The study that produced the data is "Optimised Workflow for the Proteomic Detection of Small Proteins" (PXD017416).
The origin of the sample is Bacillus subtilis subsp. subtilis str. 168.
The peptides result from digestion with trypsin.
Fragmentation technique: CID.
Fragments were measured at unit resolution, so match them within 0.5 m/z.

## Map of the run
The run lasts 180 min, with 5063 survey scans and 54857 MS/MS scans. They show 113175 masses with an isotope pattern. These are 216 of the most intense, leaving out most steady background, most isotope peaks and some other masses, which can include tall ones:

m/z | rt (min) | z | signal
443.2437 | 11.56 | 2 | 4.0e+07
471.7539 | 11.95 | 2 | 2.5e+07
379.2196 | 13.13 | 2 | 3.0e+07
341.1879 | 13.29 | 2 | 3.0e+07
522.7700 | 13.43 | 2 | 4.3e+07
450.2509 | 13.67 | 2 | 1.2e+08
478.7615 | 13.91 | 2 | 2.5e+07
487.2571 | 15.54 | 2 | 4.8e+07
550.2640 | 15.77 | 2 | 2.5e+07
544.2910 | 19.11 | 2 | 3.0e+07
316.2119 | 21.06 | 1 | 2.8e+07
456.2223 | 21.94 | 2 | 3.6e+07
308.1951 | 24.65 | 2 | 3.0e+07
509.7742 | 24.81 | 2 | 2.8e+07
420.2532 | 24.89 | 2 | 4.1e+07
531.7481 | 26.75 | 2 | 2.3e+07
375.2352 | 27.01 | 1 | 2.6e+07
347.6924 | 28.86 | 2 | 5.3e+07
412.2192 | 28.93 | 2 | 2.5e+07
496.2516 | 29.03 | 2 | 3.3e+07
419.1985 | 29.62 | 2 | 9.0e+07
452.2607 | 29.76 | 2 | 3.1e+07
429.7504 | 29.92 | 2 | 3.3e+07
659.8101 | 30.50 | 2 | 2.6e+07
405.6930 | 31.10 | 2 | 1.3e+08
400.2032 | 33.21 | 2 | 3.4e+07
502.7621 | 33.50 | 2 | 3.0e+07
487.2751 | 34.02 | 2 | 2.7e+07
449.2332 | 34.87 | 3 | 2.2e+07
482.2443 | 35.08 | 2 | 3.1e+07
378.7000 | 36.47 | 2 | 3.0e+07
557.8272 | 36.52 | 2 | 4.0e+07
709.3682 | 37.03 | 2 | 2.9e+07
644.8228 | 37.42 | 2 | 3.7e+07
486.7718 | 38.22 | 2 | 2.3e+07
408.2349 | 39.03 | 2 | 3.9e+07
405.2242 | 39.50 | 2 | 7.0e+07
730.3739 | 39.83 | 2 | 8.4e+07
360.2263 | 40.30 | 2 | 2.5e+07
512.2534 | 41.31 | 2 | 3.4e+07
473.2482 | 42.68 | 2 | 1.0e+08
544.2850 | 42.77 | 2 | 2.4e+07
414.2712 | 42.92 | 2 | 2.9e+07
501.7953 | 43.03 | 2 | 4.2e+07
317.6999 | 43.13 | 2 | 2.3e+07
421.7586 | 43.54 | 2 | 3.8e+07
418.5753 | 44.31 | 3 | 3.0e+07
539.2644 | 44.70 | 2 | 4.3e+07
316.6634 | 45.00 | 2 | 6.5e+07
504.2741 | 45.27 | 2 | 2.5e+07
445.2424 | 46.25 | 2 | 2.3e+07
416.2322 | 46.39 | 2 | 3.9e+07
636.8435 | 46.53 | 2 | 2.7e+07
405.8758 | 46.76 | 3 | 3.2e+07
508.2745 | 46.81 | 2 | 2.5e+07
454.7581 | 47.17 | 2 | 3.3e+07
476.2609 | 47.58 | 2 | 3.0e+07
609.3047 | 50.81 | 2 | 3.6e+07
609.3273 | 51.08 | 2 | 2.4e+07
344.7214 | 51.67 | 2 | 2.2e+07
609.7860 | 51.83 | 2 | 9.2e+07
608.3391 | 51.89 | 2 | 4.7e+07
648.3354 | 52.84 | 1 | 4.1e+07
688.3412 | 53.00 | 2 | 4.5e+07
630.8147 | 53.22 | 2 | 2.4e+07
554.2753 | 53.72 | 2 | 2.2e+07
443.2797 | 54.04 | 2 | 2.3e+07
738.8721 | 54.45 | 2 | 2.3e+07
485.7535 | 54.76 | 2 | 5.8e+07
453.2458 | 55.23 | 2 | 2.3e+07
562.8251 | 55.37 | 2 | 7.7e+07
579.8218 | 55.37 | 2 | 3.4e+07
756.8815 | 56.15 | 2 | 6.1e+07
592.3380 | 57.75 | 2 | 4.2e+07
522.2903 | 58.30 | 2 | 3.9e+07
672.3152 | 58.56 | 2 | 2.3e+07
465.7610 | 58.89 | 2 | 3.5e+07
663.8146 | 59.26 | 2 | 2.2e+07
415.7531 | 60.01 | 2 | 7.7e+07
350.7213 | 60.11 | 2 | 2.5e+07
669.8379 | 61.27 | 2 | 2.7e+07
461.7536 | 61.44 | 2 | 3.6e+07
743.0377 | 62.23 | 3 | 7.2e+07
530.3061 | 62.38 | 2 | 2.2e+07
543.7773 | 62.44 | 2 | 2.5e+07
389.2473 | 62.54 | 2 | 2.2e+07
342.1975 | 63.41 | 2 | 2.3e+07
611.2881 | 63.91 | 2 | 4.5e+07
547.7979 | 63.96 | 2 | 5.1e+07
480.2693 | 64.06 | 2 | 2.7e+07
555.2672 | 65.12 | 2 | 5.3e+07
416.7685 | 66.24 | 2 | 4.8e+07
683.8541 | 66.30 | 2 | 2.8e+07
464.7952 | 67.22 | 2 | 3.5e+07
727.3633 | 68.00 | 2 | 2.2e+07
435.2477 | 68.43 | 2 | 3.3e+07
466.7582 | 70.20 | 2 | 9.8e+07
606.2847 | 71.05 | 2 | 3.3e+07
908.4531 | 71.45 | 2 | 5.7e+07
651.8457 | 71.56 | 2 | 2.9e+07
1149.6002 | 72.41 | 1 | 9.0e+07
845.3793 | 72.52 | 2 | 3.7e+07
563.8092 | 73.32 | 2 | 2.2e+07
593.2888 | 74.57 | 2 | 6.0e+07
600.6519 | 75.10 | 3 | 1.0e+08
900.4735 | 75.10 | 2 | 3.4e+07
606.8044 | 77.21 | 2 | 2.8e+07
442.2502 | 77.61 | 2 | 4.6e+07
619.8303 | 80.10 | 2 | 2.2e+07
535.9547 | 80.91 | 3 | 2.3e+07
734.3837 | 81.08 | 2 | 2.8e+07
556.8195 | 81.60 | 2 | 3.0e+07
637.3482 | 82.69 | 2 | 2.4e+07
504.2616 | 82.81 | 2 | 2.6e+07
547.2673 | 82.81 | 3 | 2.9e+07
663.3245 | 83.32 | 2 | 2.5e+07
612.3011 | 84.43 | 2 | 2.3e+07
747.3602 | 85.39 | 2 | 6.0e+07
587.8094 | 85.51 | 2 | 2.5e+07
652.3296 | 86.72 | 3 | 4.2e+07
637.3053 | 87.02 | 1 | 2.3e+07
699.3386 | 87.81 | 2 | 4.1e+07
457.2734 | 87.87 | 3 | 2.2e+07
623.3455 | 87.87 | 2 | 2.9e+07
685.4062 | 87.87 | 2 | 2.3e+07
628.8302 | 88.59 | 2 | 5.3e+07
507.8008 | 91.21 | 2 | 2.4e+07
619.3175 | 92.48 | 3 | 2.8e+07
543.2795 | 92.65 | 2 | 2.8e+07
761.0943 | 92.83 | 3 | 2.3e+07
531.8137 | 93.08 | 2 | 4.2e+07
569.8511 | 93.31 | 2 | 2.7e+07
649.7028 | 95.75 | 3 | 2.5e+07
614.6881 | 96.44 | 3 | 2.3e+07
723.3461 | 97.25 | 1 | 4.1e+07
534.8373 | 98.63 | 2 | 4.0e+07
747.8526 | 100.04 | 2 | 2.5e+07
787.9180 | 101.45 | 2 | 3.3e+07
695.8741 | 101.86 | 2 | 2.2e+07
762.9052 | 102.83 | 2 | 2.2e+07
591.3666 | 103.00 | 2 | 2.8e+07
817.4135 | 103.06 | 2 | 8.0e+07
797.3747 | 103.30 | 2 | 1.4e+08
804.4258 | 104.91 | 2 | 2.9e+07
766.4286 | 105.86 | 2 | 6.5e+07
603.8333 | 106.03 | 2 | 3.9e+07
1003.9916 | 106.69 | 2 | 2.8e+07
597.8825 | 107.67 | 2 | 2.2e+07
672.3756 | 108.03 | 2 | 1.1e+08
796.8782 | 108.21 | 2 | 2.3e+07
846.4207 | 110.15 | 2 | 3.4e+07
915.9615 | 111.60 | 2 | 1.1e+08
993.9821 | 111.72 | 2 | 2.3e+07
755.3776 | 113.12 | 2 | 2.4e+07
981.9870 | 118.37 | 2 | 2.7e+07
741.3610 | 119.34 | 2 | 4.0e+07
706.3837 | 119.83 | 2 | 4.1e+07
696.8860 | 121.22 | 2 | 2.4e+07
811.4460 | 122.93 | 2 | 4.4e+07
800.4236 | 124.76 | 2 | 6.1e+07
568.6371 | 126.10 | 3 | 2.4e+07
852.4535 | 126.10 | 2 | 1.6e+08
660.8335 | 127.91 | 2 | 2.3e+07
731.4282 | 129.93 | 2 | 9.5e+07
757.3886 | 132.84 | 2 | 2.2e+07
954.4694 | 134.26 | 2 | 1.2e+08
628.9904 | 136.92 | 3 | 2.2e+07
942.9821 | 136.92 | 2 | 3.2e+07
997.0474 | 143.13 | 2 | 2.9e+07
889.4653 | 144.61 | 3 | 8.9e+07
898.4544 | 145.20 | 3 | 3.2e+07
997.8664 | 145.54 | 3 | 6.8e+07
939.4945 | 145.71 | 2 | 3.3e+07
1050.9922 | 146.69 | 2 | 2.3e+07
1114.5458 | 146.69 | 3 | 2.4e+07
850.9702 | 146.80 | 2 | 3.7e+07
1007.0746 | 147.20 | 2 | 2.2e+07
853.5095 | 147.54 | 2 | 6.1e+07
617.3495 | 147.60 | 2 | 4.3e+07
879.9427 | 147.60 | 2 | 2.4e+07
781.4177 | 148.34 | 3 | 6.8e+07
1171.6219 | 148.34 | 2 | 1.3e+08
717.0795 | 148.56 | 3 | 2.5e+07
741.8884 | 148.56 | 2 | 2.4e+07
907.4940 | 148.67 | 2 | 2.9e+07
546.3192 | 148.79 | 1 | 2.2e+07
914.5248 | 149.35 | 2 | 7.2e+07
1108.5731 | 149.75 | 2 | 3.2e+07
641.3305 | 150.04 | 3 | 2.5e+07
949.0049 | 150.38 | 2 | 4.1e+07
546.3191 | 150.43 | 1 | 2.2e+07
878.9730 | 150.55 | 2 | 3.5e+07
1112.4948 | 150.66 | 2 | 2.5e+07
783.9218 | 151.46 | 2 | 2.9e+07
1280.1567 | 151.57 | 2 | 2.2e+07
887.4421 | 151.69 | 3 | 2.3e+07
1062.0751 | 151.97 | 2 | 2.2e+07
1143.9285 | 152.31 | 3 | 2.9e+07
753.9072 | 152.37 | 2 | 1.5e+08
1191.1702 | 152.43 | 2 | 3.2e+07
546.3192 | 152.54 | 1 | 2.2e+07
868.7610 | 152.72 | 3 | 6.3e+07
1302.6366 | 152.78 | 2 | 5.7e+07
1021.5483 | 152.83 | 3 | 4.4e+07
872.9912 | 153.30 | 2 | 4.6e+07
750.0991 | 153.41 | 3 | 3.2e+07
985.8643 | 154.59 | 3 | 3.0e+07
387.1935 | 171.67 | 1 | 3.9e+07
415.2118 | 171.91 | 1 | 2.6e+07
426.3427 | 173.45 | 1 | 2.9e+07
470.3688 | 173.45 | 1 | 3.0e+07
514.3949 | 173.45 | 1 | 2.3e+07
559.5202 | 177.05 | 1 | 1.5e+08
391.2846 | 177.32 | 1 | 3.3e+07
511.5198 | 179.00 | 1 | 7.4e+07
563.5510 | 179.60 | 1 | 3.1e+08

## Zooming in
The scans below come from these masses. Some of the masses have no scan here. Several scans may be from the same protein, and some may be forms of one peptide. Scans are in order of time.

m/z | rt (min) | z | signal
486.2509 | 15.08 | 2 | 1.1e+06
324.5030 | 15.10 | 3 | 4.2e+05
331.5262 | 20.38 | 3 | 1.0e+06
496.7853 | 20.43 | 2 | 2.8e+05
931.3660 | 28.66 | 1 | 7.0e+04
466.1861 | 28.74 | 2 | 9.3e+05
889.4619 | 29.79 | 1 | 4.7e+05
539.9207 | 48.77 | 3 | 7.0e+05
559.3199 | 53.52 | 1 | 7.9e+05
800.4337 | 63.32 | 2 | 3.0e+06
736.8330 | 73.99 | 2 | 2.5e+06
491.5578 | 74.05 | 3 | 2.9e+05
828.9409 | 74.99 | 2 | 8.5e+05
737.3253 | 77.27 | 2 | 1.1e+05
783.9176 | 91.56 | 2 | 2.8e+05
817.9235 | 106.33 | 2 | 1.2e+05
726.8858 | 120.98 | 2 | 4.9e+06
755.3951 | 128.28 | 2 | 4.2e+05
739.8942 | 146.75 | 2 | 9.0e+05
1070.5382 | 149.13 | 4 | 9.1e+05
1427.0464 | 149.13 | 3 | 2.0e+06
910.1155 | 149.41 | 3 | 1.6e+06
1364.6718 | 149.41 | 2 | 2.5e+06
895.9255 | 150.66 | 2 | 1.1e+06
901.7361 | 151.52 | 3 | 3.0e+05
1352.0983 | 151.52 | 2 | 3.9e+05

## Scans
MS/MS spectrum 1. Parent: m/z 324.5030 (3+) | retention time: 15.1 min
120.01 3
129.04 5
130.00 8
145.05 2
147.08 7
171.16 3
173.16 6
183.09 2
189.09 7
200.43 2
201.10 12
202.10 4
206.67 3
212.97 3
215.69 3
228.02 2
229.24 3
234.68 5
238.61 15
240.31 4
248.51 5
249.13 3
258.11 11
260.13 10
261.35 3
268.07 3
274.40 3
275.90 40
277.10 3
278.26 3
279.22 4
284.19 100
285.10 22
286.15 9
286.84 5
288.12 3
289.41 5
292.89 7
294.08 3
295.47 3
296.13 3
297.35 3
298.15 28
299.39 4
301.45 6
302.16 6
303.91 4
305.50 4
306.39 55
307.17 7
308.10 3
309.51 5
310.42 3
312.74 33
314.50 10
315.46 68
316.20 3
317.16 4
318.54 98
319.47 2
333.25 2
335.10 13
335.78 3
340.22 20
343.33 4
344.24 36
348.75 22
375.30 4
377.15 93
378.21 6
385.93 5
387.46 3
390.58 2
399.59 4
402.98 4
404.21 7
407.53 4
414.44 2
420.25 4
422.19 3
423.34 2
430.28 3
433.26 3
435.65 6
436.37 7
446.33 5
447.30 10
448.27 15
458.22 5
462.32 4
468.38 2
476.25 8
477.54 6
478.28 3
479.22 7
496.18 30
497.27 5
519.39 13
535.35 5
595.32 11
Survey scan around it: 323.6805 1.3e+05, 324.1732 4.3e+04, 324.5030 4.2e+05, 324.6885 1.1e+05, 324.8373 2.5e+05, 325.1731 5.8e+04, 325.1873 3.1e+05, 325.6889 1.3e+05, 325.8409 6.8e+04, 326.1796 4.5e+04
Possible sequences: {"FHPNVTEK": 0.99}
Matched peaks:
- p-H2O^3+, 318.54
- y3, 377.15
- y6^2+, 344.24
- b4, 496.18
- b5^2+, 298.15
- b6^2+, 348.75
- y4^2+, 238.61
- y6-H2O^2+, 335.10
- y2-H2O, 258.11
- b5, 595.32
- y1-NH3, 130.00
- y4, 476.25
- y1, 147.08
- y3 isotope, 378.21
- b4 isotope, 497.27

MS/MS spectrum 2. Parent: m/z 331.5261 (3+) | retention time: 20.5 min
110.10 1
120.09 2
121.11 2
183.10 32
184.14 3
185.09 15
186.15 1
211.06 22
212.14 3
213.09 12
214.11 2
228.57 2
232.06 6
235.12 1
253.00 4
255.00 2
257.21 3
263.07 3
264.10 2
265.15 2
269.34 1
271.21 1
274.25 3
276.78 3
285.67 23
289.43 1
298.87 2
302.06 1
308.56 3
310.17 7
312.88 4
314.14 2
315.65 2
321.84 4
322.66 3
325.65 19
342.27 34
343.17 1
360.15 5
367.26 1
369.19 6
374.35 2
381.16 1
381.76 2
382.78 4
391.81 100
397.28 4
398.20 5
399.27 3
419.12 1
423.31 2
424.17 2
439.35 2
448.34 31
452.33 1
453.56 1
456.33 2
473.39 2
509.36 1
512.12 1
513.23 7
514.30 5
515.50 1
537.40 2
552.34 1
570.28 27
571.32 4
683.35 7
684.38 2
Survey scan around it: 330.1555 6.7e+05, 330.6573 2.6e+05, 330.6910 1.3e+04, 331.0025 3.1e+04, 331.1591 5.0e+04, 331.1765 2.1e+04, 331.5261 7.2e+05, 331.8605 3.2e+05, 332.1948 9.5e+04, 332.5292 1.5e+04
Possible sequences: {"PLVLGGSHGR": 0.99}
Matched peaks:
- y8^2+, 391.81
- y7^2+, 342.27
- a2, 183.10
- y9^2+, 448.34
- y6, 570.28
- y6^2+, 285.67
- b2, 211.06
- p-H2O^3+, 325.65
- y3^2+ or y6-H2O^3+, 185.09
- y5, 513.23
- b3, 310.17
- y7, 683.35
- y2, 232.06
- y3, 369.19
- y6 isotope, 571.32
- y5^2+, 257.21
- b4, 423.31
- b6, 537.40
- y7 isotope, 684.38

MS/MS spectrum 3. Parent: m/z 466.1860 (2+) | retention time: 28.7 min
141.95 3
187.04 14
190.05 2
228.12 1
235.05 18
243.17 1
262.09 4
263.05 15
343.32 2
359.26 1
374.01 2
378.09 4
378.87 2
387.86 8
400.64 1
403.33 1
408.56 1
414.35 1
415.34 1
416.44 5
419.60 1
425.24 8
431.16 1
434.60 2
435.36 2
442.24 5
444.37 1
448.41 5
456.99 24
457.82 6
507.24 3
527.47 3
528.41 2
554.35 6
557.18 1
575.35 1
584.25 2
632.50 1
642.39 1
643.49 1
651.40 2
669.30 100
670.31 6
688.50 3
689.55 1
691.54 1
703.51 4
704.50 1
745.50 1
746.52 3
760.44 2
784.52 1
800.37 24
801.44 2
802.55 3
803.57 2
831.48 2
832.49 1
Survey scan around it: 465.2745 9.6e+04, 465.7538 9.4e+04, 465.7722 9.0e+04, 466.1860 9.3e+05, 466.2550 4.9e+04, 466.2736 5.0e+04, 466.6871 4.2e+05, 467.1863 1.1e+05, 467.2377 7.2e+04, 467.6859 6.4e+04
Possible sequences: {"MMDEYSR": 0.99}
Matched peaks:
- y5, 669.30
- y6, 800.37
- p-H2O^2+, 456.99
- a2, 235.05
- b2, 263.05
- y3, 425.24
- y4, 554.35
- b3, 378.09
- y2, 262.09
- b4, 507.24
- y6 isotope, 801.44

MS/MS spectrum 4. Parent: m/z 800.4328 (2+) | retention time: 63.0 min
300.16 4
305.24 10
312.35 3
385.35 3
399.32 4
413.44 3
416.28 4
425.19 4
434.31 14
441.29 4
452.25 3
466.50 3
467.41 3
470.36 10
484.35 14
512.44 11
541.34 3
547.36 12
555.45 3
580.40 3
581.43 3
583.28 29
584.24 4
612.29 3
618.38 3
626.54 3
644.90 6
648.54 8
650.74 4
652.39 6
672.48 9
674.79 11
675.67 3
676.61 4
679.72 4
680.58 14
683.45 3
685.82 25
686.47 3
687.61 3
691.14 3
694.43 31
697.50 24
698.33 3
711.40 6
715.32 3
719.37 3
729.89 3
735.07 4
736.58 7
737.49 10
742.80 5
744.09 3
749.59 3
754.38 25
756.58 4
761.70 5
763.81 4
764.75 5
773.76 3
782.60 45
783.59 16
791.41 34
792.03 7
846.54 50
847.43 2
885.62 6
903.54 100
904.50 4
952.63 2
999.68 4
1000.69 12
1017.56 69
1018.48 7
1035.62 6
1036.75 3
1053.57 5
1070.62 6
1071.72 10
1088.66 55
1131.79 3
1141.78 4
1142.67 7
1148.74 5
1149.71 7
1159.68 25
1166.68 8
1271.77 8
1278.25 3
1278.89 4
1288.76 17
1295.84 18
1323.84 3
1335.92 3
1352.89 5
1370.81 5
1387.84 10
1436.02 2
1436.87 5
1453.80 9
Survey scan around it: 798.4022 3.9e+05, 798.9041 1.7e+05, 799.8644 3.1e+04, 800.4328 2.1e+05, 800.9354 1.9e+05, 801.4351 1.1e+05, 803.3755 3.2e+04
Possible sequences: {"IVVEAANGPTTLEGTK": 0.99}
Matched peaks:
- y9, 903.54
- y10, 1017.56
- y11, 1088.66
- y8, 846.54
- p-H2O^2+, 791.41
- y14^2+, 694.43
- b6, 583.28
- b8, 754.38
- y12, 1159.68
- b7, 697.50
- b13, 1295.84
- y13, 1288.76
- y4, 434.31
- b7-NH3, 680.58
- a5, 484.35
- y5, 547.36
- b5, 512.44
- y3, 305.24
- b8-NH3, 737.49
- y14, 1387.84
- b15, 1453.80
- b12, 1166.68
- y6, 648.54
- y13-NH3, 1271.77
- y12-NH3, 1142.67
- y10 isotope, 1018.48
- b12-NH3, 1149.71
- y13^2+, 644.90
- b11-H2O, 1035.62
- y9-H2O, 885.62
- y11-H2O, 1070.62
- y14-NH3, 1370.81
- b14, 1352.89
- b12-H2O, 1148.74
- b15-NH3, 1436.87
- b11, 1053.57
- b6 isotope, 584.24
- y4-H2O, 416.28
- b4, 441.29
- y10-H2O, 999.68
- y9 isotope, 904.50
- b7 isotope, 698.33
- y12^2+, 580.40
- a6, 555.45
- a4, 413.44
- b3, 312.35
- y7, 749.59
- y8 isotope, 847.43
- b10, 952.63

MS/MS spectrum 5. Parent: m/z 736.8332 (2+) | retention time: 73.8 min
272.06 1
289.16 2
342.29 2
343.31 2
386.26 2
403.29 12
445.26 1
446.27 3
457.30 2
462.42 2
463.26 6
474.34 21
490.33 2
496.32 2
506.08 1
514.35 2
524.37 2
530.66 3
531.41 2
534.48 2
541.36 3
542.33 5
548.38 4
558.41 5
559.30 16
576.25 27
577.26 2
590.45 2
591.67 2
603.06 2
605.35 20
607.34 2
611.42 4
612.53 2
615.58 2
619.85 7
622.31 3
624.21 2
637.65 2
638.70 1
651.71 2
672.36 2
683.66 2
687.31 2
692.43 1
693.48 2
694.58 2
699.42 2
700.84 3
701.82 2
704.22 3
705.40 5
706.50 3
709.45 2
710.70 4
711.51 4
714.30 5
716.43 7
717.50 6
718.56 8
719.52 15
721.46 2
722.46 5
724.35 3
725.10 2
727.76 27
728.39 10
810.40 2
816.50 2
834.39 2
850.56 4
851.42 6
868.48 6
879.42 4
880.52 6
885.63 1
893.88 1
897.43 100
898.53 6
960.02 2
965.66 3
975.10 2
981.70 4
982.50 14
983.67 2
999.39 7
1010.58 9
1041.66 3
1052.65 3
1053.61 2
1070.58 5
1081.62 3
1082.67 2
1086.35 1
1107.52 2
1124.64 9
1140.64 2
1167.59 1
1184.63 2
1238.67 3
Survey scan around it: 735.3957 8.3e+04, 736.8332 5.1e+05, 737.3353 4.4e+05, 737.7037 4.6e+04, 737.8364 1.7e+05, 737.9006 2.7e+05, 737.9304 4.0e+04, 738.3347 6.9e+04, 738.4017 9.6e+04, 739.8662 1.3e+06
Possible sequences: {"SFNNIYEMANNR": 0.99}
Matched peaks:
- y7, 897.43
- b5, 576.25
- p-H2O^2+, 727.76
- y4, 474.34
- y5, 605.35
- b5-NH3, 559.30
- b8-NH3, 982.50
- y3, 403.29
- y8, 1010.58
- y9, 1124.64
- y6-H2O, 716.43
- y10^2+, 619.85
- y7-NH3, 880.52
- b7, 868.48
- b4, 463.26
- b7-NH3, 851.42
- y7 isotope, 898.53
- b9, 1070.58
- b6-NH3, 722.46
- b5-H2O, 558.41
- a5, 548.38
- y7-H2O, 879.42
- y10, 1238.67
- b4-NH3, 446.27
- y11^2+, 693.48
- b8-NH3 isotope, 983.67
- b10, 1184.63
- b5 isotope, 577.26

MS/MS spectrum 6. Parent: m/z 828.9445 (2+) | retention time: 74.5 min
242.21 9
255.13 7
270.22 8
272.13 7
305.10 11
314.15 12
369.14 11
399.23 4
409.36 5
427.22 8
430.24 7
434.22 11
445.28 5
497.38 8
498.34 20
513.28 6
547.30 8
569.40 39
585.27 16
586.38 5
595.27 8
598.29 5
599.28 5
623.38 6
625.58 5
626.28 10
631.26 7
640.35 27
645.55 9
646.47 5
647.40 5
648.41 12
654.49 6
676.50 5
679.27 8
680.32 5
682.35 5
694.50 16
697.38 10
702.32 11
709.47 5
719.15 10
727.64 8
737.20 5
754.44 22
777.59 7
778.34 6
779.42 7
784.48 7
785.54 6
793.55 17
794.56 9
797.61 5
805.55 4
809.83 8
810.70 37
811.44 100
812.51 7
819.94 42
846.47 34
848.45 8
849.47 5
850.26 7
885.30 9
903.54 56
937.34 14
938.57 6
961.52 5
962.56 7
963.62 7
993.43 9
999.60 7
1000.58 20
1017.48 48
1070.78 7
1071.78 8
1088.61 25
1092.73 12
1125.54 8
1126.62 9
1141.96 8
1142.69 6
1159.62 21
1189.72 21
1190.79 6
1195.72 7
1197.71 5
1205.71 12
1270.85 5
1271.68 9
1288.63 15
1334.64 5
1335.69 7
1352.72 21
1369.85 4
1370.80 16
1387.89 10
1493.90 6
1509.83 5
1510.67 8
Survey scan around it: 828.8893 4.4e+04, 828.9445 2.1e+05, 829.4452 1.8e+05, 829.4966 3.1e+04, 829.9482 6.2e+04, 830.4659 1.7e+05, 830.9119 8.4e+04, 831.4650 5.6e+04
Compared with scan 4, the neutral mass is about 57.02 Da heavier. Shared peaks include scan 4's y8, y9, y10, y11, y12, y13, y14 and y14^2+. Shifted by that mass: that scan's b3 to 369.14, b4 to 498.34, b5 to 569.40, b6 to 640.35, b7 to 754.44.
Possible sequences: {"(+57.02)-IVVEAANGPTTLEGTK": 0.70}
Matched peaks:
- b8, 811.44
- y9, 903.54
- y10, 1017.48
- p-H2O^2+, 819.94
- b5, 569.40
- y8, 846.47
- b6, 640.35
- y11, 1088.61
- b7, 754.44
- b13, 1352.72
- y12, 1159.62
- b4, 498.34
- y10-NH3, 1000.58
- y14-NH3, 1370.80
- y14^2+, 694.50
- y13, 1288.63
- b12-H2O, 1205.71
- y6, 648.41
- y4, 434.22
- y3, 305.10
- b3, 369.14
- y14, 1387.89
- y13-NH3, 1271.68
- a2, 242.21
- b2, 270.22
- y5, 547.30
- b15, 1510.67
- b8 isotope, 812.51
- a12, 1195.72
- y6-NH3, 631.26
- y10-H2O, 999.60
- b13-NH3, 1335.69
- y12-NH3, 1142.69
- b13-H2O, 1334.64

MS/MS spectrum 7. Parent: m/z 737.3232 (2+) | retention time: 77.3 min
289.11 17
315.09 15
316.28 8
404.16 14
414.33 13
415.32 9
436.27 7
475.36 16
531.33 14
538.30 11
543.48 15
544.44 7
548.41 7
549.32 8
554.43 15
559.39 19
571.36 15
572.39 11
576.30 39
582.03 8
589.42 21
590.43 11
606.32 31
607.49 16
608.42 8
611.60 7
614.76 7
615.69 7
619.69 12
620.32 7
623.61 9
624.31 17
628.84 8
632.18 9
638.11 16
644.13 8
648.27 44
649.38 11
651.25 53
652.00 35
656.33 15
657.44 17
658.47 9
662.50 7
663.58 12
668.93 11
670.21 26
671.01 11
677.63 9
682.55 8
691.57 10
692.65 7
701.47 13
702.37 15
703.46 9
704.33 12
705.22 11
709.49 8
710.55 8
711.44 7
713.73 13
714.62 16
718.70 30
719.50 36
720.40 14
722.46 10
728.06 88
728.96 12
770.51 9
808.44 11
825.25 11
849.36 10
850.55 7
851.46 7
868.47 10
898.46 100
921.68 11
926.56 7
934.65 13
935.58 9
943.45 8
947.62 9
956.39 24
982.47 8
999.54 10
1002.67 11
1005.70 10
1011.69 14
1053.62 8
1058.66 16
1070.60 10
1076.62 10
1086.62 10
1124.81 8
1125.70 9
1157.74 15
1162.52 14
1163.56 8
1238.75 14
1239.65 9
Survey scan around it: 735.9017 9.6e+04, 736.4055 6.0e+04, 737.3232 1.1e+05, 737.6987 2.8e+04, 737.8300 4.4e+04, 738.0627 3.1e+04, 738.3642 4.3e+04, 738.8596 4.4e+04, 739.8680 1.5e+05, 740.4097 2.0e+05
Relative to scan 5, the neutral mass is about 0.98 Da heavier. Shared peaks include that scan's b5, b7, b9 and y10^2+.
Possible sequences: {"SFNNIYEMAN(+0.98)NR": 0.70, "SFNNIYEMANN(+0.98)R": 0.30}
Matched peaks for the first candidate:
- y7, 898.46
- p-H2O^2+, 728.06
- b5, 576.30
- y5, 606.32
- b5-NH3, 559.39
- y2, 289.11
- y4, 475.36
- y5 isotope, 607.49
- y3, 404.16
- b9, 1070.60
- b8, 999.54
- b7, 868.47
- b8-NH3, 982.47
- y10^2+, 620.32
- b7-NH3, 851.46
- a5, 548.41

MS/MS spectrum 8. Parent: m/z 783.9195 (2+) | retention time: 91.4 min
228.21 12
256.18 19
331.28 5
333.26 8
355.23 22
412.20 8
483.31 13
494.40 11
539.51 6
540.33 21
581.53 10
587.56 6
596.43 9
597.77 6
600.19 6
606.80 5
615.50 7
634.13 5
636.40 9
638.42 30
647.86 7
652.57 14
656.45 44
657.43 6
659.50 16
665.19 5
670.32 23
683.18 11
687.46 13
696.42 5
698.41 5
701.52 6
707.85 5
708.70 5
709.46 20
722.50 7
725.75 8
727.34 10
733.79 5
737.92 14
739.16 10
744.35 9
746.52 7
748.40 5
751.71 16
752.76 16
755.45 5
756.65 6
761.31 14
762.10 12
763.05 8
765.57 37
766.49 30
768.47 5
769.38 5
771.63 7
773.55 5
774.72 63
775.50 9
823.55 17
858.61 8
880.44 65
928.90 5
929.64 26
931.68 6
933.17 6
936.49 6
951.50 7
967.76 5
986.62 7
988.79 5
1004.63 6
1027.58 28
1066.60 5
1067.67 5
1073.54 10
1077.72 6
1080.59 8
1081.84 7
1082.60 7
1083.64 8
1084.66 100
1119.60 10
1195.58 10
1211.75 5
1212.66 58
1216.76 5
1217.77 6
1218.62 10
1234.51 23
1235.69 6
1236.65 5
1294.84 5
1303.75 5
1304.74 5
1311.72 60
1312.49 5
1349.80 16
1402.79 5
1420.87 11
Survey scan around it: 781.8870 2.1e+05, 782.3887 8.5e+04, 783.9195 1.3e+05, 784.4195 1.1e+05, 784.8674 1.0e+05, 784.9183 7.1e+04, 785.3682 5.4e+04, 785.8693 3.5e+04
Possible sequences: {"(+57.02)-VVVQGFGNAGSYLAK": 0.70}
Matched peaks:
- y11, 1084.66
- y9, 880.44
- p-H2O^2+, 774.72
- y13, 1311.72
- y12, 1212.66
- y13^2+, 656.45
- y6, 638.42
- y10, 1027.58
- b9, 929.64
- b6-NH3, 670.32
- b3 or y7^2+, 355.23
- b5, 540.33
- y7, 709.46
- b2, 256.18
- y8, 823.55
- b13, 1349.80
- a6, 659.50
- b4, 483.31
- b6, 687.46
- a2, 228.21
- b14, 1420.87
- y4, 494.40
- b12-H2O, 1218.62
- y12-NH3, 1195.58
- b7-NH3, 727.34
- b11, 1073.54
- y5, 581.53
- b7, 744.35
- y8^2+, 412.20
- b8, 858.61
- b10, 986.62
- y3, 331.28
- y11-H2O, 1066.60
- b12, 1236.65
- b14-H2O, 1402.79

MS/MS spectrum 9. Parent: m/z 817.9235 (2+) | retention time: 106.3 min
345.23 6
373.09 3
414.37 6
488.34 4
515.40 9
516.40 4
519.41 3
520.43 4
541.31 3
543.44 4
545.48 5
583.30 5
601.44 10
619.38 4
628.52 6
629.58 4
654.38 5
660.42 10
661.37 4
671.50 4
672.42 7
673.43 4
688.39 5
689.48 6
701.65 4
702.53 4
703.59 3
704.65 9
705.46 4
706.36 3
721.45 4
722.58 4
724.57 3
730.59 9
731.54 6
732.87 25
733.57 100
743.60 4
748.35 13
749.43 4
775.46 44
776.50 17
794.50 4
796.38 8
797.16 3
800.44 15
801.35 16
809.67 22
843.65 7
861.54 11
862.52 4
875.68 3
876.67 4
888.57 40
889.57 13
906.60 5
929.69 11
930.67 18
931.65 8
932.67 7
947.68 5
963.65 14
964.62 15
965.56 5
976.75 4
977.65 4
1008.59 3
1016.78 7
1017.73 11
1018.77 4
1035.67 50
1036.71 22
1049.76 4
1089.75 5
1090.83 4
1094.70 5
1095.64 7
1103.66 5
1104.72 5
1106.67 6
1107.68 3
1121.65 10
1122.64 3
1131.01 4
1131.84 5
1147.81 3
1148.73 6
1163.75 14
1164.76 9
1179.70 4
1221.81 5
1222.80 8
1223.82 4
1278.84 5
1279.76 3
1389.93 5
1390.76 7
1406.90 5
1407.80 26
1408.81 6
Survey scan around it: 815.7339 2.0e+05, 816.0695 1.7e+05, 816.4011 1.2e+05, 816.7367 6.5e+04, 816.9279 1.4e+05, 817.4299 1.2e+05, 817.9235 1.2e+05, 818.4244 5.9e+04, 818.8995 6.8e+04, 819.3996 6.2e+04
Possible sequences: {"IDEFNSPGFITGKPL": 0.50}
Matched peaks:
- y7, 775.46
- y7 isotope, 776.50
- y9, 929.69
- b5-H2O, 601.44
- y5, 515.40
- y6, 628.52
- y4, 414.37
- b6-H2O, 688.39
- b5, 619.38

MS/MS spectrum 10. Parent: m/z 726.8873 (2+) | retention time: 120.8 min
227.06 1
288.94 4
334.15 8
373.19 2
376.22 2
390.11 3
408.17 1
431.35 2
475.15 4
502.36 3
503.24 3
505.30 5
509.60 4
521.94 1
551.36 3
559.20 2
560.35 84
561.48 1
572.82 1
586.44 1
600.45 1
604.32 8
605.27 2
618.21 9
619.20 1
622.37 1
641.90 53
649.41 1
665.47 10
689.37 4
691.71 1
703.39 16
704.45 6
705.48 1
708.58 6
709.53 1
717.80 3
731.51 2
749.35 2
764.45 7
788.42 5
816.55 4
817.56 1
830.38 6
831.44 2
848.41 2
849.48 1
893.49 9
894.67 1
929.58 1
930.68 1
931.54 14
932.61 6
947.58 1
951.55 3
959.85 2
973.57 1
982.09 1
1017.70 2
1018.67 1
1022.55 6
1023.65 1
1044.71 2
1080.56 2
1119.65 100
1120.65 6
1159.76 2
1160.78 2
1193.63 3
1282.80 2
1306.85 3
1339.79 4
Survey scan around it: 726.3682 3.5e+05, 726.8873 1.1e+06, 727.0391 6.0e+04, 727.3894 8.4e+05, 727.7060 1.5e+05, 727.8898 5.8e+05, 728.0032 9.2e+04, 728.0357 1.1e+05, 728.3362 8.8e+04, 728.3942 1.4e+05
Possible sequences: {"LGYPEEVYELLK": 0.99}
Matched peaks:
- y9, 1119.65
- b5, 560.35
- y10^2+, 641.90
- y5, 665.47
- y7, 893.49
- b3, 334.15
- y6, 764.45
- y9 isotope, 1120.65
- y8, 1022.55
- b7, 788.42
- y11, 1339.79
- b6, 689.37
- y4, 502.36
- y9-H2O^2+, 551.36
- b11, 1306.85
- b8, 951.55
- b10, 1193.63
- b9, 1080.56
- y3, 373.19
- y8 isotope, 1023.65
- b5 isotope, 561.48
- y7 isotope, 894.67

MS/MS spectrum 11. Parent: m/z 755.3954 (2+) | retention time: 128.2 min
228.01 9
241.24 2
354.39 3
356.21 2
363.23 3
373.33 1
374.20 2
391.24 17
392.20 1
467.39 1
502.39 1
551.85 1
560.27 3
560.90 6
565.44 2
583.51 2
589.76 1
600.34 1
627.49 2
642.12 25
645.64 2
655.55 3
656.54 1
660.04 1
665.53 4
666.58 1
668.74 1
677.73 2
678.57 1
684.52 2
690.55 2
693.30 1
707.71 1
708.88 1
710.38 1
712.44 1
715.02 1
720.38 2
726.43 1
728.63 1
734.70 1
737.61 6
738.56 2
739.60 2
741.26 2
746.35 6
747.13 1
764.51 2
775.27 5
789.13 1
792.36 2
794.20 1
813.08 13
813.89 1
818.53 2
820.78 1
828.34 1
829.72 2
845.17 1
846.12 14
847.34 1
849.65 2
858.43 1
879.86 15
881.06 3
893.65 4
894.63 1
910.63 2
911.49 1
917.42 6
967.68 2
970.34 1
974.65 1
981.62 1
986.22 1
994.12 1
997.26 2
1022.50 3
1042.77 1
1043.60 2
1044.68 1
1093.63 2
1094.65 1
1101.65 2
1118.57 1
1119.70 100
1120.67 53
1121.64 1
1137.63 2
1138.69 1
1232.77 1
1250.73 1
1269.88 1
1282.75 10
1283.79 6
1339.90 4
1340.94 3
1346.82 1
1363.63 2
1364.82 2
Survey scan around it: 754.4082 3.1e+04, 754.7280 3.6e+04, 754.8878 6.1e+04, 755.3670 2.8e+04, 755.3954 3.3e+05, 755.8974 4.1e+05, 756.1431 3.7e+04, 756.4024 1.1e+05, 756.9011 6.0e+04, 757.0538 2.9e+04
Against scan 10, the neutral mass is about 57.02 Da heavier. Recurring here: that scan's y5, y6, y7, y8, y9, y10^2+ and y11. Moved by the same mass: that scan's b3 to 391.24, b11 to 1363.63.
Possible sequences: {"(+57.02)-LGYPEEVYELLK": 0.85}
Matched peaks:
- y9, 1119.70
- y9 isotope, 1120.67
- y10^2+, 642.12
- b3, 391.24
- y10, 1282.75
- b2, 228.01
- y10 isotope, 1283.79
- y11, 1339.90
- y5, 665.53
- y7, 893.65
- a3, 363.23
- y11 isotope, 1340.94
- y8, 1022.50
- b11, 1363.63
- y6, 764.51
- b11 isotope, 1364.82
- b3 isotope, 392.20
- y5 isotope, 666.58
- y7 isotope, 894.63

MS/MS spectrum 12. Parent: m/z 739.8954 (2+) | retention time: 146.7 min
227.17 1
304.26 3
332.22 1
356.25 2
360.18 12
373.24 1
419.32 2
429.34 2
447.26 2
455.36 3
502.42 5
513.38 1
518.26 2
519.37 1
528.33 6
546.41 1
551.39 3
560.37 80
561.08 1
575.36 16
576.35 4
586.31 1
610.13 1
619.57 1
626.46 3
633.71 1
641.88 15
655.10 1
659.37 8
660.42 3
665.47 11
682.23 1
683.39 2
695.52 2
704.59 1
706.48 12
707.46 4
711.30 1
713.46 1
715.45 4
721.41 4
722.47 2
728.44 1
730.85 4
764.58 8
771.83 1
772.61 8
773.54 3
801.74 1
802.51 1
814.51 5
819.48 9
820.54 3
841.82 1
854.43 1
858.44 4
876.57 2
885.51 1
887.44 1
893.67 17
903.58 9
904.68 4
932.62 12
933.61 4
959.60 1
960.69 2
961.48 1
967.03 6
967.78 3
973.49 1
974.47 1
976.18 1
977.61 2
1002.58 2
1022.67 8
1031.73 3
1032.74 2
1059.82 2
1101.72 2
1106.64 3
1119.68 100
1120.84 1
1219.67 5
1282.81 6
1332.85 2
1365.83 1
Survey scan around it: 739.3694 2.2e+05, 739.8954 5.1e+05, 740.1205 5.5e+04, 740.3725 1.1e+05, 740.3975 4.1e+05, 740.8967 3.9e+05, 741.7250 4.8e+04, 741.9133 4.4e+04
Possible sequences: unidentified

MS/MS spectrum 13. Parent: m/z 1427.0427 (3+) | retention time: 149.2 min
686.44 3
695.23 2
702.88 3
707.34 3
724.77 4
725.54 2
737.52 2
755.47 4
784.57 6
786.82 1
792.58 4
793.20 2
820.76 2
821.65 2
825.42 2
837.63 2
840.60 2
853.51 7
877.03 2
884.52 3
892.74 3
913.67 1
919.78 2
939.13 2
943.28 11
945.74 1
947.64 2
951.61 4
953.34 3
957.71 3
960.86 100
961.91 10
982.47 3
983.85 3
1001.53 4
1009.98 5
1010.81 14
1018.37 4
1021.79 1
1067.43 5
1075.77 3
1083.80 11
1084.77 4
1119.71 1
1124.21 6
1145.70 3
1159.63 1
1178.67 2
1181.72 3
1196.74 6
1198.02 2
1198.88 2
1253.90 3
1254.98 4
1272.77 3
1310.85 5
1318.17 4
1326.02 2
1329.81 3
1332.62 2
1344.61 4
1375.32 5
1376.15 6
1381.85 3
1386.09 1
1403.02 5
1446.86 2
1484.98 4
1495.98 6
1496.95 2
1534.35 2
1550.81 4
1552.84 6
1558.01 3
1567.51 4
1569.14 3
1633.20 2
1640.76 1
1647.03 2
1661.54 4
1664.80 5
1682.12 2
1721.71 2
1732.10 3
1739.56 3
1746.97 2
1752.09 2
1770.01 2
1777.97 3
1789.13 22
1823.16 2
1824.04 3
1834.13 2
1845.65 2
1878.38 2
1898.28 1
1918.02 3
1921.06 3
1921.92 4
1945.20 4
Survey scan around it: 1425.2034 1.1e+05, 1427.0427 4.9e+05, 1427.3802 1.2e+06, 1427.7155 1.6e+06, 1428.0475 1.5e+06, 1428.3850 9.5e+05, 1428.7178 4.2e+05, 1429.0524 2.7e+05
Possible sequences: {"LFNDTITNQELLELDC(+57.02)DILVPAAIENQITEENAHNIR": 0.90}
Matched peaks:
- y17^2+ or b16^2+, 960.86
- y9, 1083.80
- y7, 853.51
- y10, 1196.74
- y26^2+, 1495.98
- b12, 1403.02
- y9 isotope, 1084.77
- b11-NH3, 1272.77
- y16, 1823.16

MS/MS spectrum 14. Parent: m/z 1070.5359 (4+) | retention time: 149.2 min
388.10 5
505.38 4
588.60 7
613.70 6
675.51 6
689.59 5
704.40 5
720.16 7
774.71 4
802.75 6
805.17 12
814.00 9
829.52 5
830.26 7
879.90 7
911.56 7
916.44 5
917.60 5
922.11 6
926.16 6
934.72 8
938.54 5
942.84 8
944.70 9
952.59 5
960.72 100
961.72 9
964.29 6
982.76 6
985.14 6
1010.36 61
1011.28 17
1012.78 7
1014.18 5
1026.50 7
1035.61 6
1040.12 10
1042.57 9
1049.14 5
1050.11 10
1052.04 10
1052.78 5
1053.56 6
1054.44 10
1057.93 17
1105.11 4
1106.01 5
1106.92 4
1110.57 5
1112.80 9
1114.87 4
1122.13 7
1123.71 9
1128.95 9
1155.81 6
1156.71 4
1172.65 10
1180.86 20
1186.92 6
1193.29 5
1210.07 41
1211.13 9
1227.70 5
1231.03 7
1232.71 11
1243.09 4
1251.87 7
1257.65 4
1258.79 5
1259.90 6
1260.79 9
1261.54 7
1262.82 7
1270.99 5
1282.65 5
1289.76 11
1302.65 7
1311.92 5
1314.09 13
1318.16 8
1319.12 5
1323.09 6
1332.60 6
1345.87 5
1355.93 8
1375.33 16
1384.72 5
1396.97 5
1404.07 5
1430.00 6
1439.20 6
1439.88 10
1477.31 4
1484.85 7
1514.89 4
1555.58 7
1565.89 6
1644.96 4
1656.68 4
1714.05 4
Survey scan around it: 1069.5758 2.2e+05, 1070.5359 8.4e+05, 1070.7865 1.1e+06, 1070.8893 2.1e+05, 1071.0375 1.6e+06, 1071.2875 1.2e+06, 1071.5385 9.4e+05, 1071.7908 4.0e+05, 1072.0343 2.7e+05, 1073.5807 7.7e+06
Possible sequences: {"LFNDTITNQELLELDC(+57.02)DILVPAAIENQITEENAHNIR": 0.90}
Matched peaks:
- y17^2+ or b16^2+, 960.72
- y18^2+, 1010.36
- y21^2+ or b20^2+, 1180.86
- y19-H2O^2+ or y19-NH3^2+, 1057.93
- b7, 805.17
- b11, 1289.76
- y22^2+, 1260.79
- y23^2+, 1318.16
- y25^2+, 1439.20
- b6, 704.40
- b12-H2O, 1384.72
- b14, 1644.96

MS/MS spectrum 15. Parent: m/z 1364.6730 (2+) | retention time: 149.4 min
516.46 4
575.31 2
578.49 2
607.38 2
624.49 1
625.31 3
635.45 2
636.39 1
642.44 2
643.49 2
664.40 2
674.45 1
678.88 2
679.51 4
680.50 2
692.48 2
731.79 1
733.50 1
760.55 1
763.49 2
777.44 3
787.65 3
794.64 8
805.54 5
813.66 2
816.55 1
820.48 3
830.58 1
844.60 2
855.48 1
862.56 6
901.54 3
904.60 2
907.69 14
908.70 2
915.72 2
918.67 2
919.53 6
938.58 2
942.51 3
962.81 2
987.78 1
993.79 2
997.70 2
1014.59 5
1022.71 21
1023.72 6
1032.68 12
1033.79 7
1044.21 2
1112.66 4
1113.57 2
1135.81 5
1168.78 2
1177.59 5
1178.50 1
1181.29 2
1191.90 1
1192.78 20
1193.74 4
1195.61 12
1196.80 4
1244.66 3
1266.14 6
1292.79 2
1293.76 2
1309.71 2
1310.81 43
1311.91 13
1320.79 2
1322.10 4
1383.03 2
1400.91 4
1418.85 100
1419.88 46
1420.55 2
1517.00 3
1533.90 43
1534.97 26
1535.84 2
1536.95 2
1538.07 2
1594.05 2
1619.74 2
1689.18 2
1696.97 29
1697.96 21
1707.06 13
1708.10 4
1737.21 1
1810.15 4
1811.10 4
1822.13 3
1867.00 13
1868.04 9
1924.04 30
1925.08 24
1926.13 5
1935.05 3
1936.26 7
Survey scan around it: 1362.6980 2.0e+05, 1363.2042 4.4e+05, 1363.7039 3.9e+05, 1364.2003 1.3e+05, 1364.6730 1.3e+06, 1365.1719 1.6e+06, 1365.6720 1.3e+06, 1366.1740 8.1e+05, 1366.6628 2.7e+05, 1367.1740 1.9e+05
Possible sequences: {"VVGISDAYGGLYDPEGLDIDYLLDR": 0.99}
Matched peaks:
- y12, 1418.85
- y12 isotope, 1419.88
- y13, 1533.90
- b13, 1310.81
- y17, 1924.04
- y14, 1696.97
- y13 isotope, 1534.97
- y17 isotope, 1925.08
- y8, 1022.71
- y14 isotope, 1697.96
- y10, 1192.78
- y7, 907.69
- b13 isotope, 1311.91
- y16, 1867.00
- b17, 1707.06
- b11, 1032.68
- b12, 1195.61
- y16 isotope, 1868.04
- y6, 794.64
- b11 isotope, 1033.79
- b9, 862.56
- y8 isotope, 1023.72
- b10, 919.53
- b8, 805.54
- b11-H2O, 1014.59
- y9, 1135.81
- y15, 1810.15
- y12-H2O, 1400.91
- y15 isotope, 1811.10
- y10 isotope, 1193.74
- b17 isotope, 1708.10
- y5, 679.51
- y4, 516.46
- b12 isotope, 1196.80
- b8-H2O, 787.65
- b18, 1822.13
- b19, 1935.05
- b10-H2O, 901.54
- b13-H2O, 1292.79
- y18^2+, 1044.21
- b9-H2O, 844.60
- b7, 642.44
- y17^2+, 962.81
- y5 isotope, 680.50
- y7 isotope, 908.70
- b13-H2O isotope, 1293.76

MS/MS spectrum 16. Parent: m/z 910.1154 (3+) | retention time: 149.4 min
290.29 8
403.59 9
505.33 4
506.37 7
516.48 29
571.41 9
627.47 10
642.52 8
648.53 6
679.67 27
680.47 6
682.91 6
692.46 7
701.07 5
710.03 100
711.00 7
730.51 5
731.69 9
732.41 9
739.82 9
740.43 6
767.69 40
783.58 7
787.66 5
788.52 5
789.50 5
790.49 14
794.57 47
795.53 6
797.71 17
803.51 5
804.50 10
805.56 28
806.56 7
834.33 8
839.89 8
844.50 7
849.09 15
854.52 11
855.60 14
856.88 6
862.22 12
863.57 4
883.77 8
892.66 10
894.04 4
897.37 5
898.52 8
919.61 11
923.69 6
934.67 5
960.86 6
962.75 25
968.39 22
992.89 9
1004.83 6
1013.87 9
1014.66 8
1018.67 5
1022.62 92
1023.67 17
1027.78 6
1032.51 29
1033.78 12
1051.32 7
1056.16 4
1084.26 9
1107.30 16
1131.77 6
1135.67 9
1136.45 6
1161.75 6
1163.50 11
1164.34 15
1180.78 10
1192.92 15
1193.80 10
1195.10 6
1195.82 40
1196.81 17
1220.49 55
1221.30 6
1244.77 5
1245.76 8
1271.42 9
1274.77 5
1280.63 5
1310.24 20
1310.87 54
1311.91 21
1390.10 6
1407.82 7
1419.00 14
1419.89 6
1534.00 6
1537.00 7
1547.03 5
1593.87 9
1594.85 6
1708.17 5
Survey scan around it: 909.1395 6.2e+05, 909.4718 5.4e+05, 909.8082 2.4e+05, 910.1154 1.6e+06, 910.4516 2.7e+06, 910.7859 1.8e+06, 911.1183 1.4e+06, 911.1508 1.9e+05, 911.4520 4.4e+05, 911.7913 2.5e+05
Same neutral mass as scan 15, in a different charge state and at about the same time. The peaks in common include scan 15's y5, y6, y8, y9, y10, y12, y13 and y17^2+.
Possible sequences: {"VVGISDAYGGLYDPEGLDIDYLLDR": 0.99}
Matched peaks:
- y12^2+, 710.03
- y8, 1022.62
- b23^2+, 1220.49
- b13, 1310.87
- y6, 794.57
- b12, 1195.82
- y13^2+, 767.69
- y4, 516.48
- b11, 1032.51
- b8, 805.56
- y5, 679.67
- y17^2+, 962.75
- b19^2+, 968.39
- b13 isotope, 1311.91
- y8 isotope, 1023.67
- b16^2+, 797.71
- b12 isotope, 1196.81
- b21^2+, 1107.30
- y14^2+, 849.09
- y10, 1192.92
- y12, 1419.00
- b10, 919.61
- y10 isotope, 1193.80
- y21^2+, 1180.78
- b16, 1593.87
- y9, 1135.67
- b6, 571.41
- y3 or b8^2+, 403.59
- y2, 290.29
- b7, 642.52
- b8 isotope, 806.56
- b9-H2O, 844.50
- b14, 1407.82
- b15, 1537.00
- y12 isotope, 1419.89
- y6 isotope, 795.53
- y13, 1534.00
- b16 isotope, 1594.85

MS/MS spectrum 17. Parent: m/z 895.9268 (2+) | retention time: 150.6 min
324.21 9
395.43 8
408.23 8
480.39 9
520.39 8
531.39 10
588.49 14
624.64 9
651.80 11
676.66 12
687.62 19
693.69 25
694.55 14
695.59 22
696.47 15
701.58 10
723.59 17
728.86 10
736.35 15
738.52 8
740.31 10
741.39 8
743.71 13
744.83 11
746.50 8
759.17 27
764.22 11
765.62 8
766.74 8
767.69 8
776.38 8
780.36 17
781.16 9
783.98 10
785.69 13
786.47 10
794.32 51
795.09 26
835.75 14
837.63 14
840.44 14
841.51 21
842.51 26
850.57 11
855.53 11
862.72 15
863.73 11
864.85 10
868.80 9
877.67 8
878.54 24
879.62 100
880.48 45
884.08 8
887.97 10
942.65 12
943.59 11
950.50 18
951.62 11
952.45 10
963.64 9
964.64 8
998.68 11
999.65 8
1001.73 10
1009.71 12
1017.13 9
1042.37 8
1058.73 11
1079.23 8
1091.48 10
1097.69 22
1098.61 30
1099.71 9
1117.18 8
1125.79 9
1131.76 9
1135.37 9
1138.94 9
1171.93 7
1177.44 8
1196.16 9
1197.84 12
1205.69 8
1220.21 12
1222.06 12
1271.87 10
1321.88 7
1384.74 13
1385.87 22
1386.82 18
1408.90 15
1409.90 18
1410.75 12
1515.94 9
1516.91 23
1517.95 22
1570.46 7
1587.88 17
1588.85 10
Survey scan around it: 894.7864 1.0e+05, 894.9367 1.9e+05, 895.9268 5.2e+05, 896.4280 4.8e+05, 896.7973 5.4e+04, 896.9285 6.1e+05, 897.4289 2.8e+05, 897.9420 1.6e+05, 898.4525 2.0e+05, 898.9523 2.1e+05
Possible sequences: {"DVPAPDVFTNSQIMAW": 0.75}
Matched peaks:
- y9, 1097.69
- b8, 841.51
- y8, 950.50
- y12, 1408.90
- b13, 1384.74
- b9, 942.65
- y8 isotope, 951.62
- b12, 1271.87
- b5, 480.39
- b14, 1515.94
- y4, 520.39

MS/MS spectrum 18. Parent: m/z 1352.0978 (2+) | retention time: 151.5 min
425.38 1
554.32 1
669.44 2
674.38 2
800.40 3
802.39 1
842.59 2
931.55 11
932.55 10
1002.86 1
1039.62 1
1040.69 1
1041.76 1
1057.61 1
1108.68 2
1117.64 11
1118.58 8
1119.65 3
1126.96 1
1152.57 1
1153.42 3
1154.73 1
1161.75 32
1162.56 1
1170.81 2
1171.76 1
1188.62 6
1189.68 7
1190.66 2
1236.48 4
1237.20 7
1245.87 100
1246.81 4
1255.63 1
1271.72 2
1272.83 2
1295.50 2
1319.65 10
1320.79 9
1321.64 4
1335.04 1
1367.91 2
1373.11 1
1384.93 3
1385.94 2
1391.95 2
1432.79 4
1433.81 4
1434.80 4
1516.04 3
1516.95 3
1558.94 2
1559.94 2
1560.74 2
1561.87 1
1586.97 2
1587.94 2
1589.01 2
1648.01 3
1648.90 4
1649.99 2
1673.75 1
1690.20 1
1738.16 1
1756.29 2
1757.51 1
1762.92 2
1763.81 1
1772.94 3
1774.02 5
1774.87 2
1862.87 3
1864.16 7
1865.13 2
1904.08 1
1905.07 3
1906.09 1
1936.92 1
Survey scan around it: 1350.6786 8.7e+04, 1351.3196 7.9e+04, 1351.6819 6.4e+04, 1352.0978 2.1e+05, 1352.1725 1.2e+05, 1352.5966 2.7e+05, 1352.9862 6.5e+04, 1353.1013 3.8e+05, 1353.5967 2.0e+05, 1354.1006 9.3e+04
Compared with scan 3, this peptide measures about 1771.82 Da heavier. The peaks in common include that scan's y3, y5 and y6.
Possible sequences: {"DVPAPDVFTNSQIMAWMMDEYSR": 0.99}
Matched peaks:
- y8, 1117.64
- y7, 931.55
- y10, 1319.65
- y10 isotope, 1320.79
- y8 isotope, 1118.58
- y9, 1188.62
- y11 isotope, 1433.81
- y11, 1432.79
- y15, 1862.87
- y6, 800.40
- b16, 1772.94
- b13, 1384.93
- b15, 1586.97
- y5, 669.44
- b15 isotope, 1587.94
- y12, 1560.74
- b13 isotope, 1385.94
- b12, 1271.72
- y3, 425.38
- y12 isotope, 1561.87

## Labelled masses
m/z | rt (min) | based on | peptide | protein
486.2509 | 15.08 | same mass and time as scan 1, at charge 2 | FHPNVTEK | gudB
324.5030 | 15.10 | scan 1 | FHPNVTEK | gudB
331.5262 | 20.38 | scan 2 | PLVLGGSHGR | gudB
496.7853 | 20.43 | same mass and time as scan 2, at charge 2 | PLVLGGSHGR | gudB
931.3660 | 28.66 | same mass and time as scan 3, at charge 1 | MMDEYSR | gudB (or a close relative)
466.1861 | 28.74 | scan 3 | MMDEYSR | gudB (or a close relative)
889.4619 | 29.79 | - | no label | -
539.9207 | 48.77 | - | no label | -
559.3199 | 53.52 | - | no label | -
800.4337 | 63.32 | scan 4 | IVVEAANGPTTLEGTK | gudB
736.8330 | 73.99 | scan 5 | SFNNIYEMANNR | gudB
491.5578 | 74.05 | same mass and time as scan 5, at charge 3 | SFNNIYEMANNR | gudB
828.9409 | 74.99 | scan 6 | (+57.02)-IVVEAANGPTTLEGTK (uncertain) | gudB, if the peptide is right
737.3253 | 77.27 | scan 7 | SFNNIYEMAN(+0.98)NR (site uncertain) | gudB
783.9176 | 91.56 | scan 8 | (+57.02)-VVVQGFGNAGSYLAK (uncertain) | gudB, if the peptide is right
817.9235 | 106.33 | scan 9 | IDEFNSPGFITGKPL (uncertain) | gudB, if the peptide is right
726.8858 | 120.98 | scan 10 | LGYPEEVYELLK | gudB
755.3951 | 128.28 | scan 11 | (+57.02)-LGYPEEVYELLK | gudB
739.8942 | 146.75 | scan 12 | no label | -
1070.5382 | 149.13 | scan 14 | LFNDTITNQELLELDC(+57.02)DILVPAAIENQITEENAHNIR | gudB
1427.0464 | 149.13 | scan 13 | LFNDTITNQELLELDC(+57.02)DILVPAAIENQITEENAHNIR | gudB
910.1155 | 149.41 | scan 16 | VVGISDAYGGLYDPEGLDIDYLLDR | gudB
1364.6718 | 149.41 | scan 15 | VVGISDAYGGLYDPEGLDIDYLLDR | gudB
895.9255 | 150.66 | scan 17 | DVPAPDVFTNSQIMAW (uncertain) | gudB, if the peptide is right
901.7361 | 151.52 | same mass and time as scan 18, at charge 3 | DVPAPDVFTNSQIMAWMMDEYSR | gudB
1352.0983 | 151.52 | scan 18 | DVPAPDVFTNSQIMAWMMDEYSR | gudB

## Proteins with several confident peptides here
- Scans 1, 2, 3, 4, 5, 7, 10, 11, 13, 14, 15, 16 and 18: 9 peptides of Cryptic catabolic NAD-specific glutamate dehydrogenase GudB (gudB, P50735). These scans cover residues 32-43, 85-92, 154-176, 190-199, 250-274, 284-320, 323-338 and 390-401 of its 427 residues. 1 of the peptides could also come from a close relative. Scans 6, 8, 9 and 17 may belong here too.